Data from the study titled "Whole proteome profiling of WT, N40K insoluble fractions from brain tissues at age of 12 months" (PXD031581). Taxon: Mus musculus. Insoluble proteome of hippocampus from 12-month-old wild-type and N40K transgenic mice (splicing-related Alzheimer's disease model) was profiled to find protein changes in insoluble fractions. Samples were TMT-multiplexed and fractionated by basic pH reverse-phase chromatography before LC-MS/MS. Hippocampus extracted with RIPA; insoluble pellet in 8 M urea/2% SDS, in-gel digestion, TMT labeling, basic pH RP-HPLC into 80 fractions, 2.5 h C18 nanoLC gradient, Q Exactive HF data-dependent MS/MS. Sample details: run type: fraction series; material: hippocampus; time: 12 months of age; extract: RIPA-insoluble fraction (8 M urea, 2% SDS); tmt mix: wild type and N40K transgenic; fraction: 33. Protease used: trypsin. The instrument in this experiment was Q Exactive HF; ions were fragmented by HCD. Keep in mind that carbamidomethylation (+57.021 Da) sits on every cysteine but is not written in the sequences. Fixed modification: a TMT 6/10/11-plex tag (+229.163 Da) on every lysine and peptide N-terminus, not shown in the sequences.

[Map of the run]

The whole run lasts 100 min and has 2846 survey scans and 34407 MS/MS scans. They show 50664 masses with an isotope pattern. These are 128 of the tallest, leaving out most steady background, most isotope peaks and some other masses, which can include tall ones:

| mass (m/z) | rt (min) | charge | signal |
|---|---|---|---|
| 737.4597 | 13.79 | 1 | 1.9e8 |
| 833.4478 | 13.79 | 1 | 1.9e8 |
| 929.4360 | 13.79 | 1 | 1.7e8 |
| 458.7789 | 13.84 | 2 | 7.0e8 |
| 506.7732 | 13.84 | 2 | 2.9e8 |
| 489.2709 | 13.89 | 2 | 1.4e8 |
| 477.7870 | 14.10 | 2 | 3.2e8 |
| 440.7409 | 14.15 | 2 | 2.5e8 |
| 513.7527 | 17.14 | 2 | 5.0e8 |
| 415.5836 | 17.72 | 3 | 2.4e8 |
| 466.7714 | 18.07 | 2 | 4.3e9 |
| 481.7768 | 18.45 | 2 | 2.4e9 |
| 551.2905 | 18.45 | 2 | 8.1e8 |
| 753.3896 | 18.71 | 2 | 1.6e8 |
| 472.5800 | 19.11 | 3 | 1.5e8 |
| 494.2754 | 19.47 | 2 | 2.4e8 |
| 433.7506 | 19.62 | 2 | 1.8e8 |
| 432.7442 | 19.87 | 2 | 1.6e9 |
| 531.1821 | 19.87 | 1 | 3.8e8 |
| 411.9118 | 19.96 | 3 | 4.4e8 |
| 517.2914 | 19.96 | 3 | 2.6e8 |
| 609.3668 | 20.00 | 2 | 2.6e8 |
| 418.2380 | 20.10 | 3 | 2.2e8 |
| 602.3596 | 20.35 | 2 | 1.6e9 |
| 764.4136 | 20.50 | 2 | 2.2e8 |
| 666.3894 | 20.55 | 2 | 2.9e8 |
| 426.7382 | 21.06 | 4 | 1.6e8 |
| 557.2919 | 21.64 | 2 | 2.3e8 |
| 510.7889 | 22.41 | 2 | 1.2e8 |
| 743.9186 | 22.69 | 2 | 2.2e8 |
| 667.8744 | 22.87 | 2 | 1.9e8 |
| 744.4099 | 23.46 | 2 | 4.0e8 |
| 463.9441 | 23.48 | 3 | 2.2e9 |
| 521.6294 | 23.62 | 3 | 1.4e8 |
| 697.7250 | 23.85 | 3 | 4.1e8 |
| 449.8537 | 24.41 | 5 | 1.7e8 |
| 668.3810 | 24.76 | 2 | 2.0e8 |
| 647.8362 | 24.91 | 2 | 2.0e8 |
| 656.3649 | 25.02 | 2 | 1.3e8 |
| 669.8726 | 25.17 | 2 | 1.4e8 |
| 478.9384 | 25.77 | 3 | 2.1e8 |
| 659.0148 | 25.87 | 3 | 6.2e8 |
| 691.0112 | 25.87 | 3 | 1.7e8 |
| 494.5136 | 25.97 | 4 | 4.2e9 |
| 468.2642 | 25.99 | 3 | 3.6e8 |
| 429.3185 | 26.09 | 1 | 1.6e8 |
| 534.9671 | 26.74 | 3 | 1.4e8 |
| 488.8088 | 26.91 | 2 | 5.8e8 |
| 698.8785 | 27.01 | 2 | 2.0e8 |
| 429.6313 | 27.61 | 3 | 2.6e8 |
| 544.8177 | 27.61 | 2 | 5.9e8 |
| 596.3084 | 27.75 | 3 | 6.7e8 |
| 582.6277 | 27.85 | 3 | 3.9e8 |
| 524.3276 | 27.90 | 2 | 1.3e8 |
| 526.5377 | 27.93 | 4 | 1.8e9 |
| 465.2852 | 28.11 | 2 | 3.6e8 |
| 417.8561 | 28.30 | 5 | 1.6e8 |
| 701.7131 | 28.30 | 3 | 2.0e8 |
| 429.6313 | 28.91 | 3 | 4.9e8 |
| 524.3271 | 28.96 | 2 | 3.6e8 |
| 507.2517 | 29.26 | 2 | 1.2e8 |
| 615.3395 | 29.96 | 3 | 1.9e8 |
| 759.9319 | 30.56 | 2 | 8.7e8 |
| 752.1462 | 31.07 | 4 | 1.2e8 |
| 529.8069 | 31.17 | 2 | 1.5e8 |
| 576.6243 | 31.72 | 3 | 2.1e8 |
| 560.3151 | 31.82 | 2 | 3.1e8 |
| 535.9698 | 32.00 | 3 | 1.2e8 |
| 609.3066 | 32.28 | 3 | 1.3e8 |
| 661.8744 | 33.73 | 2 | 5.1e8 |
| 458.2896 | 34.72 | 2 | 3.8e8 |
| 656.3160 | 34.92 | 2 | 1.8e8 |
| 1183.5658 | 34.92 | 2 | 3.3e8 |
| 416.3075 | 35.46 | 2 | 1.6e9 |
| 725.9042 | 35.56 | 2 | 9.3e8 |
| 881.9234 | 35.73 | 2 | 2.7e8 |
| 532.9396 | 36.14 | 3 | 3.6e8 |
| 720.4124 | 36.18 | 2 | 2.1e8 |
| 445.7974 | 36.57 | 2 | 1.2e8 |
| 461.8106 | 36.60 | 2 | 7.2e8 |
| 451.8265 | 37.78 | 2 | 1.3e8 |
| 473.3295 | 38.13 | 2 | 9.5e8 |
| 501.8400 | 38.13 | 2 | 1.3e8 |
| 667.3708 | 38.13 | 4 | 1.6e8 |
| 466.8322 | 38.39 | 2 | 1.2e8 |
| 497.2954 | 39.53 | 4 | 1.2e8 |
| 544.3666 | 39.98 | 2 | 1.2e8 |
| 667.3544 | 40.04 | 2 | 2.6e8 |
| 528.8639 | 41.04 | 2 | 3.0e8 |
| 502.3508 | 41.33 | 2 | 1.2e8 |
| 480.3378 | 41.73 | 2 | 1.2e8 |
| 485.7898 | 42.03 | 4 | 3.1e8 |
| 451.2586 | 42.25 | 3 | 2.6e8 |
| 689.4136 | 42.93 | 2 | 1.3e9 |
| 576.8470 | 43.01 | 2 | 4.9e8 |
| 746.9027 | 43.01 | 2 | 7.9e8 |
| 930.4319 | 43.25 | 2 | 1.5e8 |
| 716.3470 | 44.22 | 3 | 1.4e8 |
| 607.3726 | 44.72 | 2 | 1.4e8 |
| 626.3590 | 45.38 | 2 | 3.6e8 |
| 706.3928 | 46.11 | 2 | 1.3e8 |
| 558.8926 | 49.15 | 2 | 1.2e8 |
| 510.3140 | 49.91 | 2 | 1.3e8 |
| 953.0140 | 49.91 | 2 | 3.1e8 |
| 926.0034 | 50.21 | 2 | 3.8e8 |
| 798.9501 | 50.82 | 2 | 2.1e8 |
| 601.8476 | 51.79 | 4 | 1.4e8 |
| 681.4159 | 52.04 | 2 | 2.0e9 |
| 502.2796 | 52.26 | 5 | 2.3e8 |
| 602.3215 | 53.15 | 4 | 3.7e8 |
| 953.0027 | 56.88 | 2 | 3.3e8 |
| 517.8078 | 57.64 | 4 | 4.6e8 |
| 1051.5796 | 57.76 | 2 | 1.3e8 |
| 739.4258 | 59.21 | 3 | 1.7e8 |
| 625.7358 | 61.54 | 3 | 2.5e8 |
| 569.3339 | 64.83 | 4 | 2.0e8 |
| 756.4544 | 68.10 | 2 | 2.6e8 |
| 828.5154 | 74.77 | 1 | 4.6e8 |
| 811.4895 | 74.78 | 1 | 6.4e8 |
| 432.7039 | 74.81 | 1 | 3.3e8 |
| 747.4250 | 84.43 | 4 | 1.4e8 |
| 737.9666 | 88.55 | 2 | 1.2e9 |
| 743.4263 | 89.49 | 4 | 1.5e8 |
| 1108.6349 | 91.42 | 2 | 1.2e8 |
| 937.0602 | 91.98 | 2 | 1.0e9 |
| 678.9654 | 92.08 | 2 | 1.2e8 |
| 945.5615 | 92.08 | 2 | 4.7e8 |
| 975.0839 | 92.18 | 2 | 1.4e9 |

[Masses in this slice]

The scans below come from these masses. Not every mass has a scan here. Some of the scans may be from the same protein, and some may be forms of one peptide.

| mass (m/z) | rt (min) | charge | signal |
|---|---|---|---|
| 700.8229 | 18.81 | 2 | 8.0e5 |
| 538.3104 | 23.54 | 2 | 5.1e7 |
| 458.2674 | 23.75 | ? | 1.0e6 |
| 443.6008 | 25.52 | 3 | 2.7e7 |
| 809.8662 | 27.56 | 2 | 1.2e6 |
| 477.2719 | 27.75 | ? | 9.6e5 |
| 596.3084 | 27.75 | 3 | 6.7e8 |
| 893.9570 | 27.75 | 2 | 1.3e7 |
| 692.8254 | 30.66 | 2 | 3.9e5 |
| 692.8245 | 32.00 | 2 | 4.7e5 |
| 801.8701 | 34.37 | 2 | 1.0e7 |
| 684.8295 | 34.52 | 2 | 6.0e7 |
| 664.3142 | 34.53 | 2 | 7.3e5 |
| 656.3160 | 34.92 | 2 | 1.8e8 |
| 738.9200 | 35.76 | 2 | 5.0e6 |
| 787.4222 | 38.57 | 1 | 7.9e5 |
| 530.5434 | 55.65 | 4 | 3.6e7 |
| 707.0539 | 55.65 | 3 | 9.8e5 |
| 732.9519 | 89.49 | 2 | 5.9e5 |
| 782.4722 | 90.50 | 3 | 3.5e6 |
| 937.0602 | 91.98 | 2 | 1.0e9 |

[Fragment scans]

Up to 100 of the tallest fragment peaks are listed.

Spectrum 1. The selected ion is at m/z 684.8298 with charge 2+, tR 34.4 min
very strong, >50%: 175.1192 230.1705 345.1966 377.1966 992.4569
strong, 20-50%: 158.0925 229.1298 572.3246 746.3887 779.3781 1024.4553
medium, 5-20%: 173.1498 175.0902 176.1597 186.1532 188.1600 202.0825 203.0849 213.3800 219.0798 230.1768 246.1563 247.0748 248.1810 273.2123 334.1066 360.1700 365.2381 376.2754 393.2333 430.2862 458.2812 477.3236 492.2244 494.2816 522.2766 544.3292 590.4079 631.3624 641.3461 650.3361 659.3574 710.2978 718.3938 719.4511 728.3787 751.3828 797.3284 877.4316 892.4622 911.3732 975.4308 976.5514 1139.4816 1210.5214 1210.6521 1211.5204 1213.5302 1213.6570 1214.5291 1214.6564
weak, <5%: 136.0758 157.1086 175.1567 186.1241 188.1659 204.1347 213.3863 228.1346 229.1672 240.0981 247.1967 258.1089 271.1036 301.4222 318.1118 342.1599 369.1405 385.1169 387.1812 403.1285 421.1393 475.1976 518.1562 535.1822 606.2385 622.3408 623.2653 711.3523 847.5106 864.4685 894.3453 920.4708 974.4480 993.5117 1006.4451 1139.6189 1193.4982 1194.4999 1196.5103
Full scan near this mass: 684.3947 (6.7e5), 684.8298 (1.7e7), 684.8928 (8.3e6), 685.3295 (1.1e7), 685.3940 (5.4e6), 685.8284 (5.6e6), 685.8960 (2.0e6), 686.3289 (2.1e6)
Assignments:
y(3) 377.20
y(1) 175.12
cleaved tag 230.17
b(1) 345.20
b(7) 992.46
y(1)-NH3 158.09
y(9) 1024.46
b(5) 746.39
b(3) 572.32
y(2)-NH3 229.13
b(2) 458.28
b(4) 659.36
MD internal 247.07
b(5)-H2O 728.38
y(2) 246.16
y(3)-NH3 360.17
y(7) 797.33
a(2) 430.29
a(4) 631.36
SMD internal 334.11
SM internal 219.08
MA-CO internal 175.09
a(5) 718.39
MA internal 203.08
b(4)-H2O 641.35
y(8) 911.37
NS internal 202.08
y(4) 492.22
a(3) 544.33
y(6) 710.30
b(7)-NH3 975.43
b(6) 877.43
y(4)-NH3 475.20
y(8)-NH3 894.35
y(5) 623.27
SSMD internal 421.14
y(9)-H2O 1006.45
y(1)-H2O 157.11
LN internal 228.13
b(7)-H2O 974.45
y(5)-NH3 606.24
DMA internal 318.11
Best hit: DLNSSMDMAR
Estimated probability: 99%
Probably co-isolated: YEQEITK, 2+, precursor 684.89. Ions: y(1) 376.28, y(2) 477.32, b(2) 522.28, y(3) 590.41, b(3) 650.34, y(4) 719.45, b(4) 779.38, y(5) 847.51, b(5) 892.46, y(6) 976.55, b(6) 993.51

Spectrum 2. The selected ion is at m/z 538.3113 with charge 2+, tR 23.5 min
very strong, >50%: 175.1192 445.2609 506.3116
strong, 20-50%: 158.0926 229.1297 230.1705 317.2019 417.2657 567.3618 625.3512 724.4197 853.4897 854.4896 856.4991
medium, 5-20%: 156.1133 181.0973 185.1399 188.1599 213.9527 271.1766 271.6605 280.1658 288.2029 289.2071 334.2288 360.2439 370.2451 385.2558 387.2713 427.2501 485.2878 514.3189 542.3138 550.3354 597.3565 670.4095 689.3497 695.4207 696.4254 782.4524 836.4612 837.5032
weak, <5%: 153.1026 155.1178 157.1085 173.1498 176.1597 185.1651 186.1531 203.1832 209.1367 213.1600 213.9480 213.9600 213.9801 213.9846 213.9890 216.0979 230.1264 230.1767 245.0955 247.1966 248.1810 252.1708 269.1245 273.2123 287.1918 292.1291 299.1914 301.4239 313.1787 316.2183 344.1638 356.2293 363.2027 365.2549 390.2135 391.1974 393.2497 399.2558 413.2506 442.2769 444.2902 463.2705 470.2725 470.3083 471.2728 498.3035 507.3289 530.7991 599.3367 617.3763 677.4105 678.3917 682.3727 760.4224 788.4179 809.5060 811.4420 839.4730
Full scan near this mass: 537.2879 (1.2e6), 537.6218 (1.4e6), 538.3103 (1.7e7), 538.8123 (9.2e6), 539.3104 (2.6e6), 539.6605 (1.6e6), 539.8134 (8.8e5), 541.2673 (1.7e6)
Assignments:
b(2) 445.26
y(1) 175.12
prec-CH4SO++ 506.31
b(4)-CH4SO 625.35
cleaved tag 230.17
b(1) 317.20
y(5)-CH4SO 567.36
b(5)-CH4SO 724.42
y(1)-NH3 158.09
a(2) 417.27
a(1) 289.21
y(2)-NH3 271.18
y(2) 288.20
b(4) 689.35
y(3) 387.27
b(2)-H2O 427.25
y(3)-NH3 370.25
y(6)-CH4SO 695.42
b(6)-CH4SO 837.50
a(3) 514.32
b(3) 542.31
y(1)-H2O 157.11
y(4)-CH4SO 470.31
a(5) 760.42
PM(ox)V internal 344.16
b(5) 788.42
Best hit: SQPM(ox)VLR
Estimated probability: 99%

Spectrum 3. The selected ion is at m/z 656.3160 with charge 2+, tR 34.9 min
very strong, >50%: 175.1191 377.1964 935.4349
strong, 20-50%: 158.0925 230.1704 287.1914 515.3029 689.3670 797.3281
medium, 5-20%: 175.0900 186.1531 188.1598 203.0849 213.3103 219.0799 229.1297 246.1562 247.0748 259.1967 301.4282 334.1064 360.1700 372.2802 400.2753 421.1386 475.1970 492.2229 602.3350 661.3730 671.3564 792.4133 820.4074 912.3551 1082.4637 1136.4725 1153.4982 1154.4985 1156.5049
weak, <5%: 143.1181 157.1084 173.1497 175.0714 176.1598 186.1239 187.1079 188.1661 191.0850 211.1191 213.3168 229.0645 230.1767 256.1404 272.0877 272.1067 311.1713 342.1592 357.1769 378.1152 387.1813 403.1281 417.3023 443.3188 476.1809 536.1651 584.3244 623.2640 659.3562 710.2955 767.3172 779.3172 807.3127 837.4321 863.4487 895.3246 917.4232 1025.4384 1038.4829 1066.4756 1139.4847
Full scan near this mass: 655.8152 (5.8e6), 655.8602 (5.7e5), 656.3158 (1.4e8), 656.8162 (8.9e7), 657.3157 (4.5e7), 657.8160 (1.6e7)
Assignments:
y(3) 377.20
y(1) 175.12
b(7) 935.43
b(3) 515.30
y(7) 797.33
b(5) 689.37
cleaved tag 230.17
y(1)-NH3 158.09
b(1) 287.19
y(2)-NH3 229.13
b(4) 602.34
MD internal 247.07
b(5)-H2O 671.36
a(5) 661.37
b(2) 400.28
y(2) 246.16
a(2) 372.28
y(3)-NH3 360.17
SM internal 219.08
a(1) 259.20
SMD internal 334.11
N(deam)SSM internal 421.14
MA-CO internal 175.09
b(6) 820.41
y(4) 492.22
MA internal 203.08
a(6) 792.41
y(4)-NH3 475.20
y(8) 912.36
b(8) 1066.48
y(7)-H2O 779.32
y(6) 710.30
y(1)-H2O 157.11
b(4)-H2O 584.32
b(7)-H2O 917.42
y(9) 1025.44
y(5) 623.26
y(8)-NH3 895.32
SM-CO internal 191.09
MDM internal 378.12
SS internal 175.07
a(8) 1038.48
Best hit: GLN(deam)SSMDMAR
Estimated probability: 99%

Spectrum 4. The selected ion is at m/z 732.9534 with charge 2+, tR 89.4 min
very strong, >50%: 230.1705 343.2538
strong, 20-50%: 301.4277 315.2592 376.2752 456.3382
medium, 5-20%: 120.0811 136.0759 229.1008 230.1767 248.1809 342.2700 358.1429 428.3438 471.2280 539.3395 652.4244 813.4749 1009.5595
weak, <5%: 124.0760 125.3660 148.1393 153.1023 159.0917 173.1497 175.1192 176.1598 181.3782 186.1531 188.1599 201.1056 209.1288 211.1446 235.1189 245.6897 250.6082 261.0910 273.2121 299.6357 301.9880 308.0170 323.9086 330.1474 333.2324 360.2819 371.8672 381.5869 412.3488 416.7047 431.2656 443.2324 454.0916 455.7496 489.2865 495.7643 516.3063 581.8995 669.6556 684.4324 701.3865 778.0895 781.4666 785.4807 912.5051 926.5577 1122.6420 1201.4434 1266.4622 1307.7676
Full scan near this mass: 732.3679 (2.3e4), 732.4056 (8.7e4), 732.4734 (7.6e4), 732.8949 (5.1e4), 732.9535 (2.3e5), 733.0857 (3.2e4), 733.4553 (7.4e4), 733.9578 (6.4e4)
Assignments:
cleaved tag 230.17
b(1) 343.25
a(1) 315.26
b(2) 456.34
y(1) 376.28
y(6) 1009.56
y(2) 539.34
PME internal 358.14
y(3) 652.42
LPME internal 471.23
PM internal 229.10
a(2) 428.34
b(5) 813.47
imm Y 136.08
PM-CO internal 201.11
y(5) 912.51
y(4) 781.47
a(5) 785.48
b(4) 684.43
LP internal 211.14
b(6) 926.56
ME internal 261.09
y(7) 1122.64
Best hit: ILPMELYK
Estimated probability: 99%

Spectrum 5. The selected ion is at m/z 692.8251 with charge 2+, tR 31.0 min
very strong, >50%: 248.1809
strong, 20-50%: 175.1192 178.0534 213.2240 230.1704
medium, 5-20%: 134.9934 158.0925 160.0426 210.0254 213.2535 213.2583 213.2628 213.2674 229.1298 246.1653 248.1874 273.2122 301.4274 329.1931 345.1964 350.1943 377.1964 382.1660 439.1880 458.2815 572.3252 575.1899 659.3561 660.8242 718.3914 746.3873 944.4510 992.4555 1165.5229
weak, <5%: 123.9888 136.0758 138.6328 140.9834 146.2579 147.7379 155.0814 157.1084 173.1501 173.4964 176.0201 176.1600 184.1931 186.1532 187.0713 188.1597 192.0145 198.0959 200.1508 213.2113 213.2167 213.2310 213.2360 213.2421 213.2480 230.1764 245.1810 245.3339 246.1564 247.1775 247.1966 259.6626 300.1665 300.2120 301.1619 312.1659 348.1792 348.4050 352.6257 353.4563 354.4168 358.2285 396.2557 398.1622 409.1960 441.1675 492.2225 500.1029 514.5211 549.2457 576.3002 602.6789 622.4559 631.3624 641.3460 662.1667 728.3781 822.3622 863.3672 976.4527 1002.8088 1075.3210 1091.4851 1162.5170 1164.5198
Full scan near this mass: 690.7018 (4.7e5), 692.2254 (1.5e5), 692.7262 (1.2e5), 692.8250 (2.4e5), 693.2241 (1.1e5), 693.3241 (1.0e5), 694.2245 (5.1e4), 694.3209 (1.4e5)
Compared with scan 1, this peptide measures about 15.99 Da heavier. The peaks in common include scan 1's b(2), b(3), b(4), b(5), y(1), y(2), y(3) and y(4).
Assignments:
cleaved tag 230.17
y(1) 175.12
b(1) 345.20
b(3) 572.33
y(3) 377.20
y(1)-NH3 158.09
b(7)-CH4SO 944.45
b(5) 746.39
y(2)-NH3 229.13
b(4) 659.36
prec-CH4SO++ 660.82
b(2) 458.28
a(5) 718.39
b(5)-H2O 728.38
y(9)-CH4SO 976.45
y(8)-CH4SO 863.37
y(7)-H2O++ 398.16
y(2) 246.16
y(4) 492.22
a(4) 631.36
b(4)-H2O 641.35
y(1)-H2O 157.11
Best hit: DLNSSM(ox)DMAR
Estimated probability: 98%

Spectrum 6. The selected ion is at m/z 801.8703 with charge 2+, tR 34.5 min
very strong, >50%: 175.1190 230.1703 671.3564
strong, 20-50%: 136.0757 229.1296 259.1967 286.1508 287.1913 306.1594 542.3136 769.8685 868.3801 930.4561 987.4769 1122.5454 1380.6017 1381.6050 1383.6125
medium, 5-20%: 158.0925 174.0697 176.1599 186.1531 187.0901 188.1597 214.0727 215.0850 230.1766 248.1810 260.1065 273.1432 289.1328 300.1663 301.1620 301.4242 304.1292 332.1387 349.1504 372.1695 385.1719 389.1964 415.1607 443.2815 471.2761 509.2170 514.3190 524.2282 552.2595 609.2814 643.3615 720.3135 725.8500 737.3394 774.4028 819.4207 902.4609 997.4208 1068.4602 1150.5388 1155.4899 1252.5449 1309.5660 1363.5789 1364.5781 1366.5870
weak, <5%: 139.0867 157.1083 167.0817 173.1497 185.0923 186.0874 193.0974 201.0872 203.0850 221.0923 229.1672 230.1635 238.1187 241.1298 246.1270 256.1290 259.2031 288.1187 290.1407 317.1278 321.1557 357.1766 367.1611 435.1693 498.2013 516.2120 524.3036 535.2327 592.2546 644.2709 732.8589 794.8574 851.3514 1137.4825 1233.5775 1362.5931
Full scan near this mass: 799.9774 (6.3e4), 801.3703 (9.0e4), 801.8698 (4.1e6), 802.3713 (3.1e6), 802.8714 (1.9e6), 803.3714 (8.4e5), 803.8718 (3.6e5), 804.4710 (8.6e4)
Assignments:
cleaved tag 230.17
b(5) 671.36
y(1) 175.12
prec-CH4SO++ 769.87
imm Y 136.08
b(8) 987.48
b(1) 287.19
a(9) 1122.55
y(7)-CH4SO 868.38
b(7) 930.46
b(4) 542.31
a(1) 259.20
y(2) 306.16
y(1)-NH3 158.09
y(2)-NH3 289.13
a(5) 643.36
a(4) 514.32
y(11)-CH4SO 1252.54
b(3) 471.28
b(9) 1150.54
PSAE internal 385.17
y(5)-CH4SO 609.28
a(3) 443.28
y(3)-CH4SO 389.20
a(7) 902.46
y(6)-CH4SO 737.34
y(9)-CH4SO 1068.46
QGY internal 349.15
y(8)-CH4SO 997.42
y(10)-CH4SO 1155.49
y(4)-CH4SO 552.26
PSAEMQ internal 644.27
b(10)-CH4SO 1233.58
MQG internal 317.13
b(4)-H2O 524.30
SAE internal 288.12
PSA internal 256.13
y(1)-H2O 157.11
PSA-H2O internal 238.12
PSAEM internal 516.21
Best hit: GPSAEMQGYM(ox)MR
Estimated probability: 98%

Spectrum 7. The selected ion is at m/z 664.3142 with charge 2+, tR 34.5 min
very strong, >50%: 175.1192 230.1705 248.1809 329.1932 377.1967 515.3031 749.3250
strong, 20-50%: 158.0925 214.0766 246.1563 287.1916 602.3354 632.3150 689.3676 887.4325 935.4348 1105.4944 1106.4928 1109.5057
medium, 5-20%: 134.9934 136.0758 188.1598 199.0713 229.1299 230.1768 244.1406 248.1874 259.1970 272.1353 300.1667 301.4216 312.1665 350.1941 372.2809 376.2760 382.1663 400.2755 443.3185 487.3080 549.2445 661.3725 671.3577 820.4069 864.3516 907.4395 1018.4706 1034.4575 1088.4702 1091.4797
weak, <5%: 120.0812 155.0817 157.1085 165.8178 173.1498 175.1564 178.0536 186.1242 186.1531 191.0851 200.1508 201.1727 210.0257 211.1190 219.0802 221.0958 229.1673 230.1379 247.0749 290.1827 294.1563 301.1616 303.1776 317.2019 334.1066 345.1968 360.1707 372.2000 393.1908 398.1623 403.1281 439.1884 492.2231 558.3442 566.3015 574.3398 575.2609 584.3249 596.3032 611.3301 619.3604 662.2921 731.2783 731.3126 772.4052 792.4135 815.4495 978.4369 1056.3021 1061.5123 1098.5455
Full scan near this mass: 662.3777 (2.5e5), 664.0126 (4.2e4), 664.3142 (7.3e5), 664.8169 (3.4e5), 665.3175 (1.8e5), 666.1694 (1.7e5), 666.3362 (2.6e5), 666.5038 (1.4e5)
Relative to scan 3, the neutral mass is about 16.00 Da heavier. The peaks in common include scan 3's b(2), b(3), b(4), b(5), y(1), y(2), y(3) and y(4).
Assignments:
y(1) 175.12
cleaved tag 230.17
b(3) 515.30
y(3) 377.20
y(7)-CH4SO 749.33
y(1)-NH3 158.09
prec-CH4SO++ 632.32
b(5) 689.37
b(7)-CH4SO 887.43
y(2) 246.16
b(1) 287.19
b(4) 602.34
b(2) 400.28
a(5) 661.37
y(2)-NH3 229.13
a(2) 372.28
b(5)-H2O 671.36
a(3) 487.31
b(8)-CH4SO 1018.47
a(1) 259.20
y(8)-CH4SO 864.35
y(4) 492.22
y(3)-NH3 360.17
y(6)-CH4SO 662.29
y(1)-H2O 157.11
a(4) 574.34
y(5)-CH4SO 575.26
b(6)-CH4SO 772.41
b(4)-H2O 584.32
y(7)-H2O++ 398.16
Best hit: GLN(deam)SSM(ox)DMAR
Estimated probability: 70%
Could also be: GLN(deam)SSMDM(ox)AR, 30%

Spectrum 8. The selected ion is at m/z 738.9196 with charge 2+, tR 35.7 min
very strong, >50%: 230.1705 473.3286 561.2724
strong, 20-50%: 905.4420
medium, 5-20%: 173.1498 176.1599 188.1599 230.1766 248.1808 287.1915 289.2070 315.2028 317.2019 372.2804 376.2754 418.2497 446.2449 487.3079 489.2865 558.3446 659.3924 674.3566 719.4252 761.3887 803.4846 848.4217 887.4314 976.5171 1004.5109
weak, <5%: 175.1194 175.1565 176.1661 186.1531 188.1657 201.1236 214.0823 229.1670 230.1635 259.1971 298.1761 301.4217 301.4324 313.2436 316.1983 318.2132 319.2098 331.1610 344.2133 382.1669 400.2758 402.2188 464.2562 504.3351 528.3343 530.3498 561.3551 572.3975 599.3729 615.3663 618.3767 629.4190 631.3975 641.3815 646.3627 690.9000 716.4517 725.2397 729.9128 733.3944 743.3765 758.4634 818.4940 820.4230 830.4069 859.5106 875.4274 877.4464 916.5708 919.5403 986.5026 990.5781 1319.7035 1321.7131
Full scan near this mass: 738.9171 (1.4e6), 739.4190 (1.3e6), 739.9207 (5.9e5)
Assignments:
y(2) 473.33
cleaved tag 230.17
b(3) 561.27
b(7) 905.44
y(1) 376.28
b(8) 1004.51
a(8) 976.52
b(4) 674.36
b(7)-H2O 887.43
b(1) 317.20
b(5) 761.39
b(2) 446.24
b(6) 848.42
a(1) 289.21
a(2) 418.25
y(6) 803.48
b(6)-H2O 830.41
a(5) 733.39
y(4) 629.42
y(7) 916.57
a(7) 877.45
y(5) 716.45
a(6) 820.42
y(3) 572.40
b(5)-H2O 743.38
b(8)-H2O 986.50
a(4) 646.36
LS internal 201.12
SSGV internal 331.16
prec-H2O++ 729.91
Best hit: SEDLSSGVPK
Estimated probability: 99%

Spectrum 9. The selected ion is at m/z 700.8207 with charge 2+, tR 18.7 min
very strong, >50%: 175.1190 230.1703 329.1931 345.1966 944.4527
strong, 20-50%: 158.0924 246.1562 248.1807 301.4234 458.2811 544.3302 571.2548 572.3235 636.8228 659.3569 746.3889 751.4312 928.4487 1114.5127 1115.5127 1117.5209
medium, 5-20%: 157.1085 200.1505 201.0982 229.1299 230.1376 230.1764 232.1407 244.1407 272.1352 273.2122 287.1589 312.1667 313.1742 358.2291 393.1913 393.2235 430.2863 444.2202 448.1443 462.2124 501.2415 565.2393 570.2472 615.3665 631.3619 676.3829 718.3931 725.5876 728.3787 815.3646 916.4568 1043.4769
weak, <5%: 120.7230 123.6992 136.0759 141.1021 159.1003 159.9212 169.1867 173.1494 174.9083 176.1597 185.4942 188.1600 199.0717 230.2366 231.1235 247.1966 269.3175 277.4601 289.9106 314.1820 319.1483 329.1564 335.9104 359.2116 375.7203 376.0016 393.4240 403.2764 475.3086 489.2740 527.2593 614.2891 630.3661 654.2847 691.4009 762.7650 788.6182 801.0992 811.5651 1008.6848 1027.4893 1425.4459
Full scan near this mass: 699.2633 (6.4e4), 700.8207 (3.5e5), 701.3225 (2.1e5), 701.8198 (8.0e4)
Against scan 5, the neutral mass is about 15.99 Da heavier. The peaks in common include that scan's b(1), b(2), b(3), b(4), b(5), y(1) and y(2). Moved by the same mass: scan 5's y(3) to 393.19.
Assignments:
y(1) 175.12
y(3)-CH4SO 329.19
cleaved tag 230.17
b(1) 345.20
b(7)-CH4SO 944.45
b(3) 572.32
y(1)-NH3 158.09
b(2) 458.28
y(2) 246.16
b(4) 659.36
b(5) 746.39
a(3) 544.33
a(5) 718.39
y(2)-NH3 229.13
y(4)-CH4SO 444.22
a(2) 430.29
b(5)-H2O 728.38
a(4) 631.36
y(1)-H2O 157.11
y(3) 393.19
Best hit: DLNSSM(ox)DM(ox)AR
Estimated probability: 99%

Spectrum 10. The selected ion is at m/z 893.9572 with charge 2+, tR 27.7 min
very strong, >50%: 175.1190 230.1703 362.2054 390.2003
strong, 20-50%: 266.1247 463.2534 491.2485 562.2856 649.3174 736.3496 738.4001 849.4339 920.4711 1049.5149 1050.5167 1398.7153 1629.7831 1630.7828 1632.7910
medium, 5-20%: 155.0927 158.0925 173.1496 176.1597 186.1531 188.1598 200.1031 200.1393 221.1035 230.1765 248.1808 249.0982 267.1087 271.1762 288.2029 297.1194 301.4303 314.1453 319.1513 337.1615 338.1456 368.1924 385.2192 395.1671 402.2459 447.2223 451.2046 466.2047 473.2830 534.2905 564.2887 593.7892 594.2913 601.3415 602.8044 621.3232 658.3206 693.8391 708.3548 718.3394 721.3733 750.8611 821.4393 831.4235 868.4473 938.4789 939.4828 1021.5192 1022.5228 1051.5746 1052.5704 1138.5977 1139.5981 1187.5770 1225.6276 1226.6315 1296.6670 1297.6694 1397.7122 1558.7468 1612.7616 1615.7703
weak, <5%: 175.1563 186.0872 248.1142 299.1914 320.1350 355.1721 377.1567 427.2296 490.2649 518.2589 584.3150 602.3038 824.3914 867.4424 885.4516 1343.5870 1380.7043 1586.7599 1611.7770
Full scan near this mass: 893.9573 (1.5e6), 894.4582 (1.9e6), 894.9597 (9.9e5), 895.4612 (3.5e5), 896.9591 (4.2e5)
Assignments:
cleaved tag 230.17
b(1) 390.20
a(1) 362.21
y(1) 175.12
y(6) 738.40
b(8) M+1 1050.52
b(8) 1049.51
b(5) 736.35
HQ internal 266.12
b(7) 920.47
b(2) 491.25
b(6) 849.43
b(4) 649.32
b(3) 562.29
a(2) 463.25
y(4) 473.28
EH-H2O internal 249.10
y(3)-NH3 385.22
y(5) 601.34
b(5)-H2O 718.34
y(2) 288.20
y(6)-NH3 721.37
a(3) 534.29
y(1)-NH3 158.09
EH internal 267.11
HQAN internal 451.20
y(8) 938.48
AEHQ internal 466.20
a(5) 708.35
y(11) 1225.63
b(6)-H2O 831.42
y(13) 1397.71
a(6) 821.44
y(3) 402.25
y(10) 1138.60
AEH internal 338.15
QAN internal 314.15
y(2)-NH3 271.18
QA internal 200.10
a(4) 621.32
EHQ internal 395.17
y(12) 1296.67
HQA internal 337.16
a(8) M+1 1022.52
b(9)++ 593.79
a(8) 1021.52
y(7) 867.44
prec-NH3++ 885.45
y(5)-NH3 584.32
AN internal 186.09
QANL internal 427.23
EHQ-H2O internal 377.16
AEH-H2O internal 320.14
Best hit: CTASSLAEHQANLR
Estimated probability: 99%

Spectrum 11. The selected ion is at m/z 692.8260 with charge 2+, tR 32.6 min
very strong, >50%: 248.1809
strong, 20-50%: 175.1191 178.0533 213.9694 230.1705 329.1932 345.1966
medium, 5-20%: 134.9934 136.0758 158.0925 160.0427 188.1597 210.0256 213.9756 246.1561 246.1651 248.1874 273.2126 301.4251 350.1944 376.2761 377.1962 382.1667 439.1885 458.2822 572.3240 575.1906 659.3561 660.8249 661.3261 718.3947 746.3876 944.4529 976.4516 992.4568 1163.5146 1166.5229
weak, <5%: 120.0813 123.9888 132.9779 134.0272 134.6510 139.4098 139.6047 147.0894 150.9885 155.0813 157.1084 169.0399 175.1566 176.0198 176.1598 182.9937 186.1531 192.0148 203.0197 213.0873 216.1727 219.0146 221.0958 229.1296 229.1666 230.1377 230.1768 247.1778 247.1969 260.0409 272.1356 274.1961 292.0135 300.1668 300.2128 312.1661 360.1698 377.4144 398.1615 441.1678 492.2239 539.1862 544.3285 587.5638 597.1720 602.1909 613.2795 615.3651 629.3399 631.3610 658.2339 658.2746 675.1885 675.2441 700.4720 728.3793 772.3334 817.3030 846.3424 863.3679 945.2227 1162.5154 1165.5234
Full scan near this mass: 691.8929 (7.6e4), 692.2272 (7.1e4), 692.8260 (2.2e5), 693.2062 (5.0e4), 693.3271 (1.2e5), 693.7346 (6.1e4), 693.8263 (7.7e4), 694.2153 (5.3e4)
Same precursor as scan 5, but 2 min later. Shared peaks include that scan's b(2), b(3), b(4), b(5), y(1), y(2), y(3) and y(4).
Assignments:
cleaved tag 230.17
y(1) 175.12
b(1) 345.20
y(1)-NH3 158.09
y(3) 377.20
b(3) 572.32
y(9)-CH4SO 976.45
b(5) 746.39
y(2) 246.16
b(4) 659.36
b(7)-CH4SO 944.45
prec-CH4SO++ M+1 661.33
prec-CH4SO++ 660.82
a(5) 718.39
b(2) 458.28
y(2)-NH3 229.13
y(4) 492.22
b(5)-H2O 728.38
a(4) 631.36
y(7)-H2O++ 398.16
y(8)-CH4SO 863.37
a(3) 544.33
y(1)-H2O 157.11
y(3)-NH3 360.17
Best hit: DLNSSM(ox)DMAR
Estimated probability: 99%

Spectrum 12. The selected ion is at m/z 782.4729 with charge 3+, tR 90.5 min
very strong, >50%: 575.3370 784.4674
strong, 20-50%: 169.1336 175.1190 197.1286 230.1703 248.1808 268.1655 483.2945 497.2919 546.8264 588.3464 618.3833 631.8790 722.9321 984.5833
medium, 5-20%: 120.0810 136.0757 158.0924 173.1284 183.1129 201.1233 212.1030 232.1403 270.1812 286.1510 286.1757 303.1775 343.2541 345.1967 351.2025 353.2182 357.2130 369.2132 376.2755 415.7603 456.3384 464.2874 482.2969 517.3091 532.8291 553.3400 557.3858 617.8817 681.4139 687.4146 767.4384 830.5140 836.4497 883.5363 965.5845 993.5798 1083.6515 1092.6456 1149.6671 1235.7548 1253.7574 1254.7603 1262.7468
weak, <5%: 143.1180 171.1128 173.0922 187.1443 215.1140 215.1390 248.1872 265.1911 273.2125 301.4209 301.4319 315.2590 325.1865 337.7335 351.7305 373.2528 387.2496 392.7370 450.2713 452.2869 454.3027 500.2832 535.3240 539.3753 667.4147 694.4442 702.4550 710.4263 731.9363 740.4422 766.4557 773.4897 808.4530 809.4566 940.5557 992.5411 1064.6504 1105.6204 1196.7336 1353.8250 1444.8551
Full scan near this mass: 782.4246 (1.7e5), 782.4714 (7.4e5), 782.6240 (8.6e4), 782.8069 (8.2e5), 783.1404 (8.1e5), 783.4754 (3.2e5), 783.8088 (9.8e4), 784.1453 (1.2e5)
Assignments:
y(8) 784.47
b(7)++ 575.34
cleaved tag 230.17
b(5)++ 497.29
b(8)++ 631.88
VP-CO internal 169.13
PVA internal 268.17
y(10) 984.58
y(6) 588.35
VP internal 197.13
y(1) 175.12
b(6)++ 546.83
y(13)-H2O++ 618.38
b(10)-H2O++ 722.93
b(4)++ 415.76
PVAT internal 369.21
b(1) 345.20
y(7) 687.41
b(7) 1149.67
y(9) 883.54
y(1)-NH3 158.09
y(5) 517.31
a(5) 965.58
b(9)++ 681.41
y(13) M+1 1254.76
y(11) 1083.65
y(3)-NH3 286.15
b(5) 993.58
y(13) 1253.76
y(3) 303.18
b(6) 1092.65
b(4) 830.51
VT-CO internal 173.13
y(8)-NH3 767.44
ATL internal 286.18
y(2) 232.14
imm Y 136.08
VT internal 201.12
ATLA internal 357.21
y(13)-H2O 1235.75
VGL internal 270.18
VT-H2O internal 183.11
PVATL internal 482.30
b(8) 1262.75
y(2)-NH3 215.11
y(12) 1196.73
b(3) 773.49
y(8)-H2O 766.46
GL-CO internal 143.12
b(10)++ 731.94
b(3)++ 387.25
TL-CO internal 187.14
b(2) 702.46
AT internal 173.09
a(6) 1064.65
TL internal 215.14
y(8)++ 392.74
GL internal 171.11
y(5)-NH3 500.28
b(10)-H2O 1444.86
b(2)++ 351.73
Best hit: DKAGYVGLVTVPVATLAGR
Estimated probability: 99%

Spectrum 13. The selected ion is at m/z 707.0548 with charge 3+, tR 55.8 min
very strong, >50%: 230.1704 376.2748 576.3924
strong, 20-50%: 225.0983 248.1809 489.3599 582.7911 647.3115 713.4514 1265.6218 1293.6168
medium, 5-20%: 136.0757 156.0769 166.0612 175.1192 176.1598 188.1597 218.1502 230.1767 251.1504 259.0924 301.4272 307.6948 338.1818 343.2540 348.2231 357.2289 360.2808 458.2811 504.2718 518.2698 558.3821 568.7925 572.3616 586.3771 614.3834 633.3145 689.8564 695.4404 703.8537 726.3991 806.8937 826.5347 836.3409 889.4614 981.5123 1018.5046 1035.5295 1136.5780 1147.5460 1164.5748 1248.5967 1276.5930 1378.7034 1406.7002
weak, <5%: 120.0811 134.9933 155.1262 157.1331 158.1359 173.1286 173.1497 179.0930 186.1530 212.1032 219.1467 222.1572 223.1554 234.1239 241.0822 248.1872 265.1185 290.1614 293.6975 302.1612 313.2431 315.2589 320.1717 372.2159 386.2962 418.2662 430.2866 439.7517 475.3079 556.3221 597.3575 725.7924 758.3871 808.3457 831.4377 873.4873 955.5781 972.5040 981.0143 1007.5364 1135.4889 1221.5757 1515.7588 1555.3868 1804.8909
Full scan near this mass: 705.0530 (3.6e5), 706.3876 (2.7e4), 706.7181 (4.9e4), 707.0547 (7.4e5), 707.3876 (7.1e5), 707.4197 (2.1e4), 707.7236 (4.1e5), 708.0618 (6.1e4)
Assignments:
y(3) 576.39
cleaved tag 230.17
y(1) 376.27
b(8) 1293.62
y(4) 713.45
y(2) 489.36
a(8) 1265.62
b(8)++ 647.31
HS internal 225.10
b(7)++ 582.79
b(4)-NH3 726.40
b(2) 458.28
a(9) 1378.70
b(8)-NH3 1276.59
b(9) 1406.70
imm Y 136.08
b(7) 1164.57
y(4)++ 357.23
b(7)-NH3 1147.55
y(4)-H2O++ 348.22
y(4)-H2O 695.44
b(6)++ 518.27
IH internal 251.15
b(5)-NH3 889.46
b(6) 1035.53
b(6)-NH3 1018.50
IHS internal 338.18
a(7) 1136.58
y(3)-H2O 558.38
b(9)++ 703.85
b(3)++ 307.69
b(1) 343.25
b(3) 614.38
y(5) 826.53
EE internal 259.09
b(11)-H2O++ 806.89
y(6) 955.58
b(3)-NH3 597.36
IH-CO internal 223.16
IHS-H2O internal 320.17
a(1) 315.26
a(2) 430.29
b(4)++ 372.22
y(11)++ 831.44
a(6) 1007.54
EE-H2O internal 241.08
Best hit: LDREYEEEIHSLK
Estimated probability: 99%

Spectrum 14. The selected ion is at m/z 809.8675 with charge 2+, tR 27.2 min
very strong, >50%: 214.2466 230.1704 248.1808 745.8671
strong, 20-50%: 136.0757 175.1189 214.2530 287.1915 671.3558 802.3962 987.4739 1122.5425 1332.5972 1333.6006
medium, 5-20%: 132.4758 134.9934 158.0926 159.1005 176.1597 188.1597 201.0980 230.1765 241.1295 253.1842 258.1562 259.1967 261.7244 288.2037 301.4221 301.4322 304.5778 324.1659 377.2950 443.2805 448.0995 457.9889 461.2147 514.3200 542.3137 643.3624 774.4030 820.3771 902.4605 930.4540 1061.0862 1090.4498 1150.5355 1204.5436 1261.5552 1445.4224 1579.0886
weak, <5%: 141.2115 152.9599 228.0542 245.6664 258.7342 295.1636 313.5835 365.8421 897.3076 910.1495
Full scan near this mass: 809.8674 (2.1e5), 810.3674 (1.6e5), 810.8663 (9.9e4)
Compared with scan 6, the neutral mass is about 15.99 Da heavier. Shared peaks include scan 6's b(1), b(4), b(5), b(7), b(8), b(9) and y(1).
Assignments:
cleaved tag 230.17
y(1) 175.12
b(5) 671.36
b(1) 287.19
imm Y 136.08
b(8) 987.47
a(9) 1122.54
b(6) 802.40
b(7) 930.45
b(4) 542.31
y(1)-NH3 158.09
b(9) 1150.54
a(4) 514.32
a(6) 774.40
y(2)-CH4SO 258.16
a(7) 902.46
a(1) 259.20
a(5) 643.36
a(3) 443.28
Best hit: GPSAEMQGYM(ox)M(ox)R
Estimated probability: 99%

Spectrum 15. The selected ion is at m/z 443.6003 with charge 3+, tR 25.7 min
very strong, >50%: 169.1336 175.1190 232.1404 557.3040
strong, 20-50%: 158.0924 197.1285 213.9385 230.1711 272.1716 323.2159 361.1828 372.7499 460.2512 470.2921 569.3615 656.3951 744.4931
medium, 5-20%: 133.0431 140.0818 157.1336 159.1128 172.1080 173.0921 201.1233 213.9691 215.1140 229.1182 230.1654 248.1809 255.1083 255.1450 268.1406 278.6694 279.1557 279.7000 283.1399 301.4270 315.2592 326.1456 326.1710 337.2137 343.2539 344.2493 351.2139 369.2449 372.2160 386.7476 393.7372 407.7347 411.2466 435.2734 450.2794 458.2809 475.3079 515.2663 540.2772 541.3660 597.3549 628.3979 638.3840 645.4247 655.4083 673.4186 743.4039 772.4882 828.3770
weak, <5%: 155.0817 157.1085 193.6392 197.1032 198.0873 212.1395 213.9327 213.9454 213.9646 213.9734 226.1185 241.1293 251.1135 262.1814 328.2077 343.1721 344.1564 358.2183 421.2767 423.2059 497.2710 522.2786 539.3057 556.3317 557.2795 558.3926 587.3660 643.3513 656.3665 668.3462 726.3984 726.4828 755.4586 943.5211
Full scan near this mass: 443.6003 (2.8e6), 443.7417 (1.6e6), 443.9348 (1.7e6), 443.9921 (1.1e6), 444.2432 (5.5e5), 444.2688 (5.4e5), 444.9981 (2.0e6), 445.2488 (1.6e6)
Assignments:
y(5) 557.30
y(2) 232.14
y(1) 175.12
VP-CO internal 169.13
y(1)-NH3 158.09
y(4) 460.25
y(3) 361.18
VP internal 197.13
b(2)-NH3 470.29
b(4)-NH3 656.40
cleaved tag 230.17
a(5) 744.49
b(3)-NH3 569.36
y(2)-NH3 215.11
PVE internal 326.17
b(5) 772.49
b(4) 673.42
b(5)++ 386.75
y(5)-NH3 540.28
b(4)++ 337.21
a(4) 645.42
y(5)++ 279.16
y(7) 743.40
b(4)-H2O 655.41
b(6)++ 435.27
TV internal 201.12
VE internal 229.12
y(9) 943.52
b(1)++ 193.64
b(4)-H2O++ 328.21
y(6) 656.37
y(1)-H2O 157.11
y(3)-H2O 343.17
a(3) 558.39
b(5)-NH3 755.46
y(3)-NH3 344.16
Best hit: RTVSVPVEGR
Estimated probability: 99%

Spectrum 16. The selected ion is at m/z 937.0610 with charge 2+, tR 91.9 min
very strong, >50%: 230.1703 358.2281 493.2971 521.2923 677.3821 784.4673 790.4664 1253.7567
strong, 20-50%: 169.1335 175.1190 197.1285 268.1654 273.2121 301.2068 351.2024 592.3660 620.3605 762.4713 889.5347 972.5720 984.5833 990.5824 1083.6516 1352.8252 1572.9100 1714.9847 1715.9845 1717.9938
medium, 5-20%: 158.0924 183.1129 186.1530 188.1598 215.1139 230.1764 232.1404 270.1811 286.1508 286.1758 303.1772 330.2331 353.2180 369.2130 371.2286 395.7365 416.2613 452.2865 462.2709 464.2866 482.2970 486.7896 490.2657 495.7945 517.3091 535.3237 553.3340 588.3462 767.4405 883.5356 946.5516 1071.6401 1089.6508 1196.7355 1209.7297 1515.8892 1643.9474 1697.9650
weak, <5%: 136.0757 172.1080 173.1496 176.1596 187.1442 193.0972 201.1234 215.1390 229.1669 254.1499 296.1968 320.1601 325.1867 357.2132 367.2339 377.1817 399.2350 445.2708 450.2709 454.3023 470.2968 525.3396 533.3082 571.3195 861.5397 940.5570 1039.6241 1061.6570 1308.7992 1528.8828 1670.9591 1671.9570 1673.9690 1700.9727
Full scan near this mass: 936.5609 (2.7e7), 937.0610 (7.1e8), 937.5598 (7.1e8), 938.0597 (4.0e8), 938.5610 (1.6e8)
Compared with scan 12, this peptide measures about 472.29 Da lighter. Shared peaks include that scan's y(5), y(6), y(8), y(9), y(10), y(11), y(12) and y(13). Moved by the same mass: scan 12's b(3) to 301.21 (b(1) here), b(4) to 358.23 (b(2) here), b(5) to 521.29 (b(3) here), b(6) to 620.36 (b(4) here), b(7) to 677.38 (b(5) here).
Assignments:
b(3) 521.29
cleaved tag 230.17
a(3) 493.30
b(5) 677.38
b(6) 790.47
b(2) 358.23
y(8) 784.47
y(13) 1253.76
b(4) 620.36
b(1) 301.21
b(7) 889.53
b(8) 990.58
PVA internal 268.17
a(1) 273.21
y(1) 175.12
b(8)-H2O 972.57
y(10) 984.58
a(6) 762.47
y(11) 1083.65
VP internal 197.13
y(14) 1352.83
a(4) 592.37
VP-CO internal 169.13
y(16) 1572.91
PVAT internal 369.21
b(9)-H2O 1071.64
y(1)-NH3 158.09
y(9) 883.54
y(8)-NH3 767.44
y(3)-NH3 286.15
b(9) 1089.65
y(4) 416.26
y(12) 1196.74
y(3) 303.18
y(6) 588.35
y(5) 517.31
PVATL internal 482.30
y(2) 232.14
PVATLA internal 553.33
a(2) 330.23
y(15) 1515.89
y(2)-NH3 215.11
VGL internal 270.18
VT-H2O internal 183.11
GLVT internal 371.23
ATL internal 286.18
VT internal 201.12
VPV internal 296.20
a(7) 861.54
GYVG internal 377.18
imm Y 136.08
ATLA internal 357.21
TL-CO internal 187.14
TL internal 215.14
y(6)-NH3 571.32
a(9) 1061.66
GYV internal 320.16
y(4)-NH3 399.24
VPVA internal 367.23
Best hit: AGYVGLVTVPVATLAGR
Estimated probability: 99%

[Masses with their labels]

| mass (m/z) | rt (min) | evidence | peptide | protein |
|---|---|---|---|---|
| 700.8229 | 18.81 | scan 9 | DLNSSM(ox)DM(ox)AR | a variant or close relative of Syngap1 |
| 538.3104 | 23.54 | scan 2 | SQPM(ox)VLR | Syngap1 |
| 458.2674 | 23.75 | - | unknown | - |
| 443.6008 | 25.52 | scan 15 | RTVSVPVEGR | Syngap1 |
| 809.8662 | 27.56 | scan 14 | GPSAEMQGYM(ox)M(ox)R | Syngap1 |
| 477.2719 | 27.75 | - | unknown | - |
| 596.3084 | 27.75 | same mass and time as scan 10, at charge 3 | CTASSLAEHQANLR | Syngap1 |
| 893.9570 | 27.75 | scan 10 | CTASSLAEHQANLR | Syngap1 |
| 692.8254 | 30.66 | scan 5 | DLNSSM(ox)DMAR | a variant or close relative of Syngap1 |
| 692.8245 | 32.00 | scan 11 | DLNSSM(ox)DMAR | a variant or close relative of Syngap1 |
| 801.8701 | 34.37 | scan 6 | GPSAEMQGYM(ox)MR | Syngap1 |
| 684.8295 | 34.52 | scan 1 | DLNSSMDMAR | a variant or close relative of Syngap1 |
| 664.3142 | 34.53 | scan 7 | GLN(deam)SSM(ox)DMAR (site uncertain) | Syngap1 |
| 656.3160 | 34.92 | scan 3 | GLN(deam)SSMDMAR | Syngap1 |
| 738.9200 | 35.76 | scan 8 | SEDLSSGVPK | Syngap1 |
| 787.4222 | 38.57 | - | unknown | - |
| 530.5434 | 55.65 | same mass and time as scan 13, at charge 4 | LDREYEEEIHSLK | a variant or close relative of Syngap1 |
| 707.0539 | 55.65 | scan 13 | LDREYEEEIHSLK | a variant or close relative of Syngap1 |
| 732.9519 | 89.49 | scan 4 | ILPMELYK | Syngap1 |
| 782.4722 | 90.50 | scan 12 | DKAGYVGLVTVPVATLAGR | Syngap1 |
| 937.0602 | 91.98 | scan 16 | AGYVGLVTVPVATLAGR | Syngap1 |

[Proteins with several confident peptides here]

- Scans 1, 2, 3, 4, 5, 6, 7, 8, 9, 10, 11, 12, 13, 14, 15 and 16: 11 peptides of Ras/Rap GTPase-activating protein SynGAP (Syngap1, F6SEU4) or of its close relatives.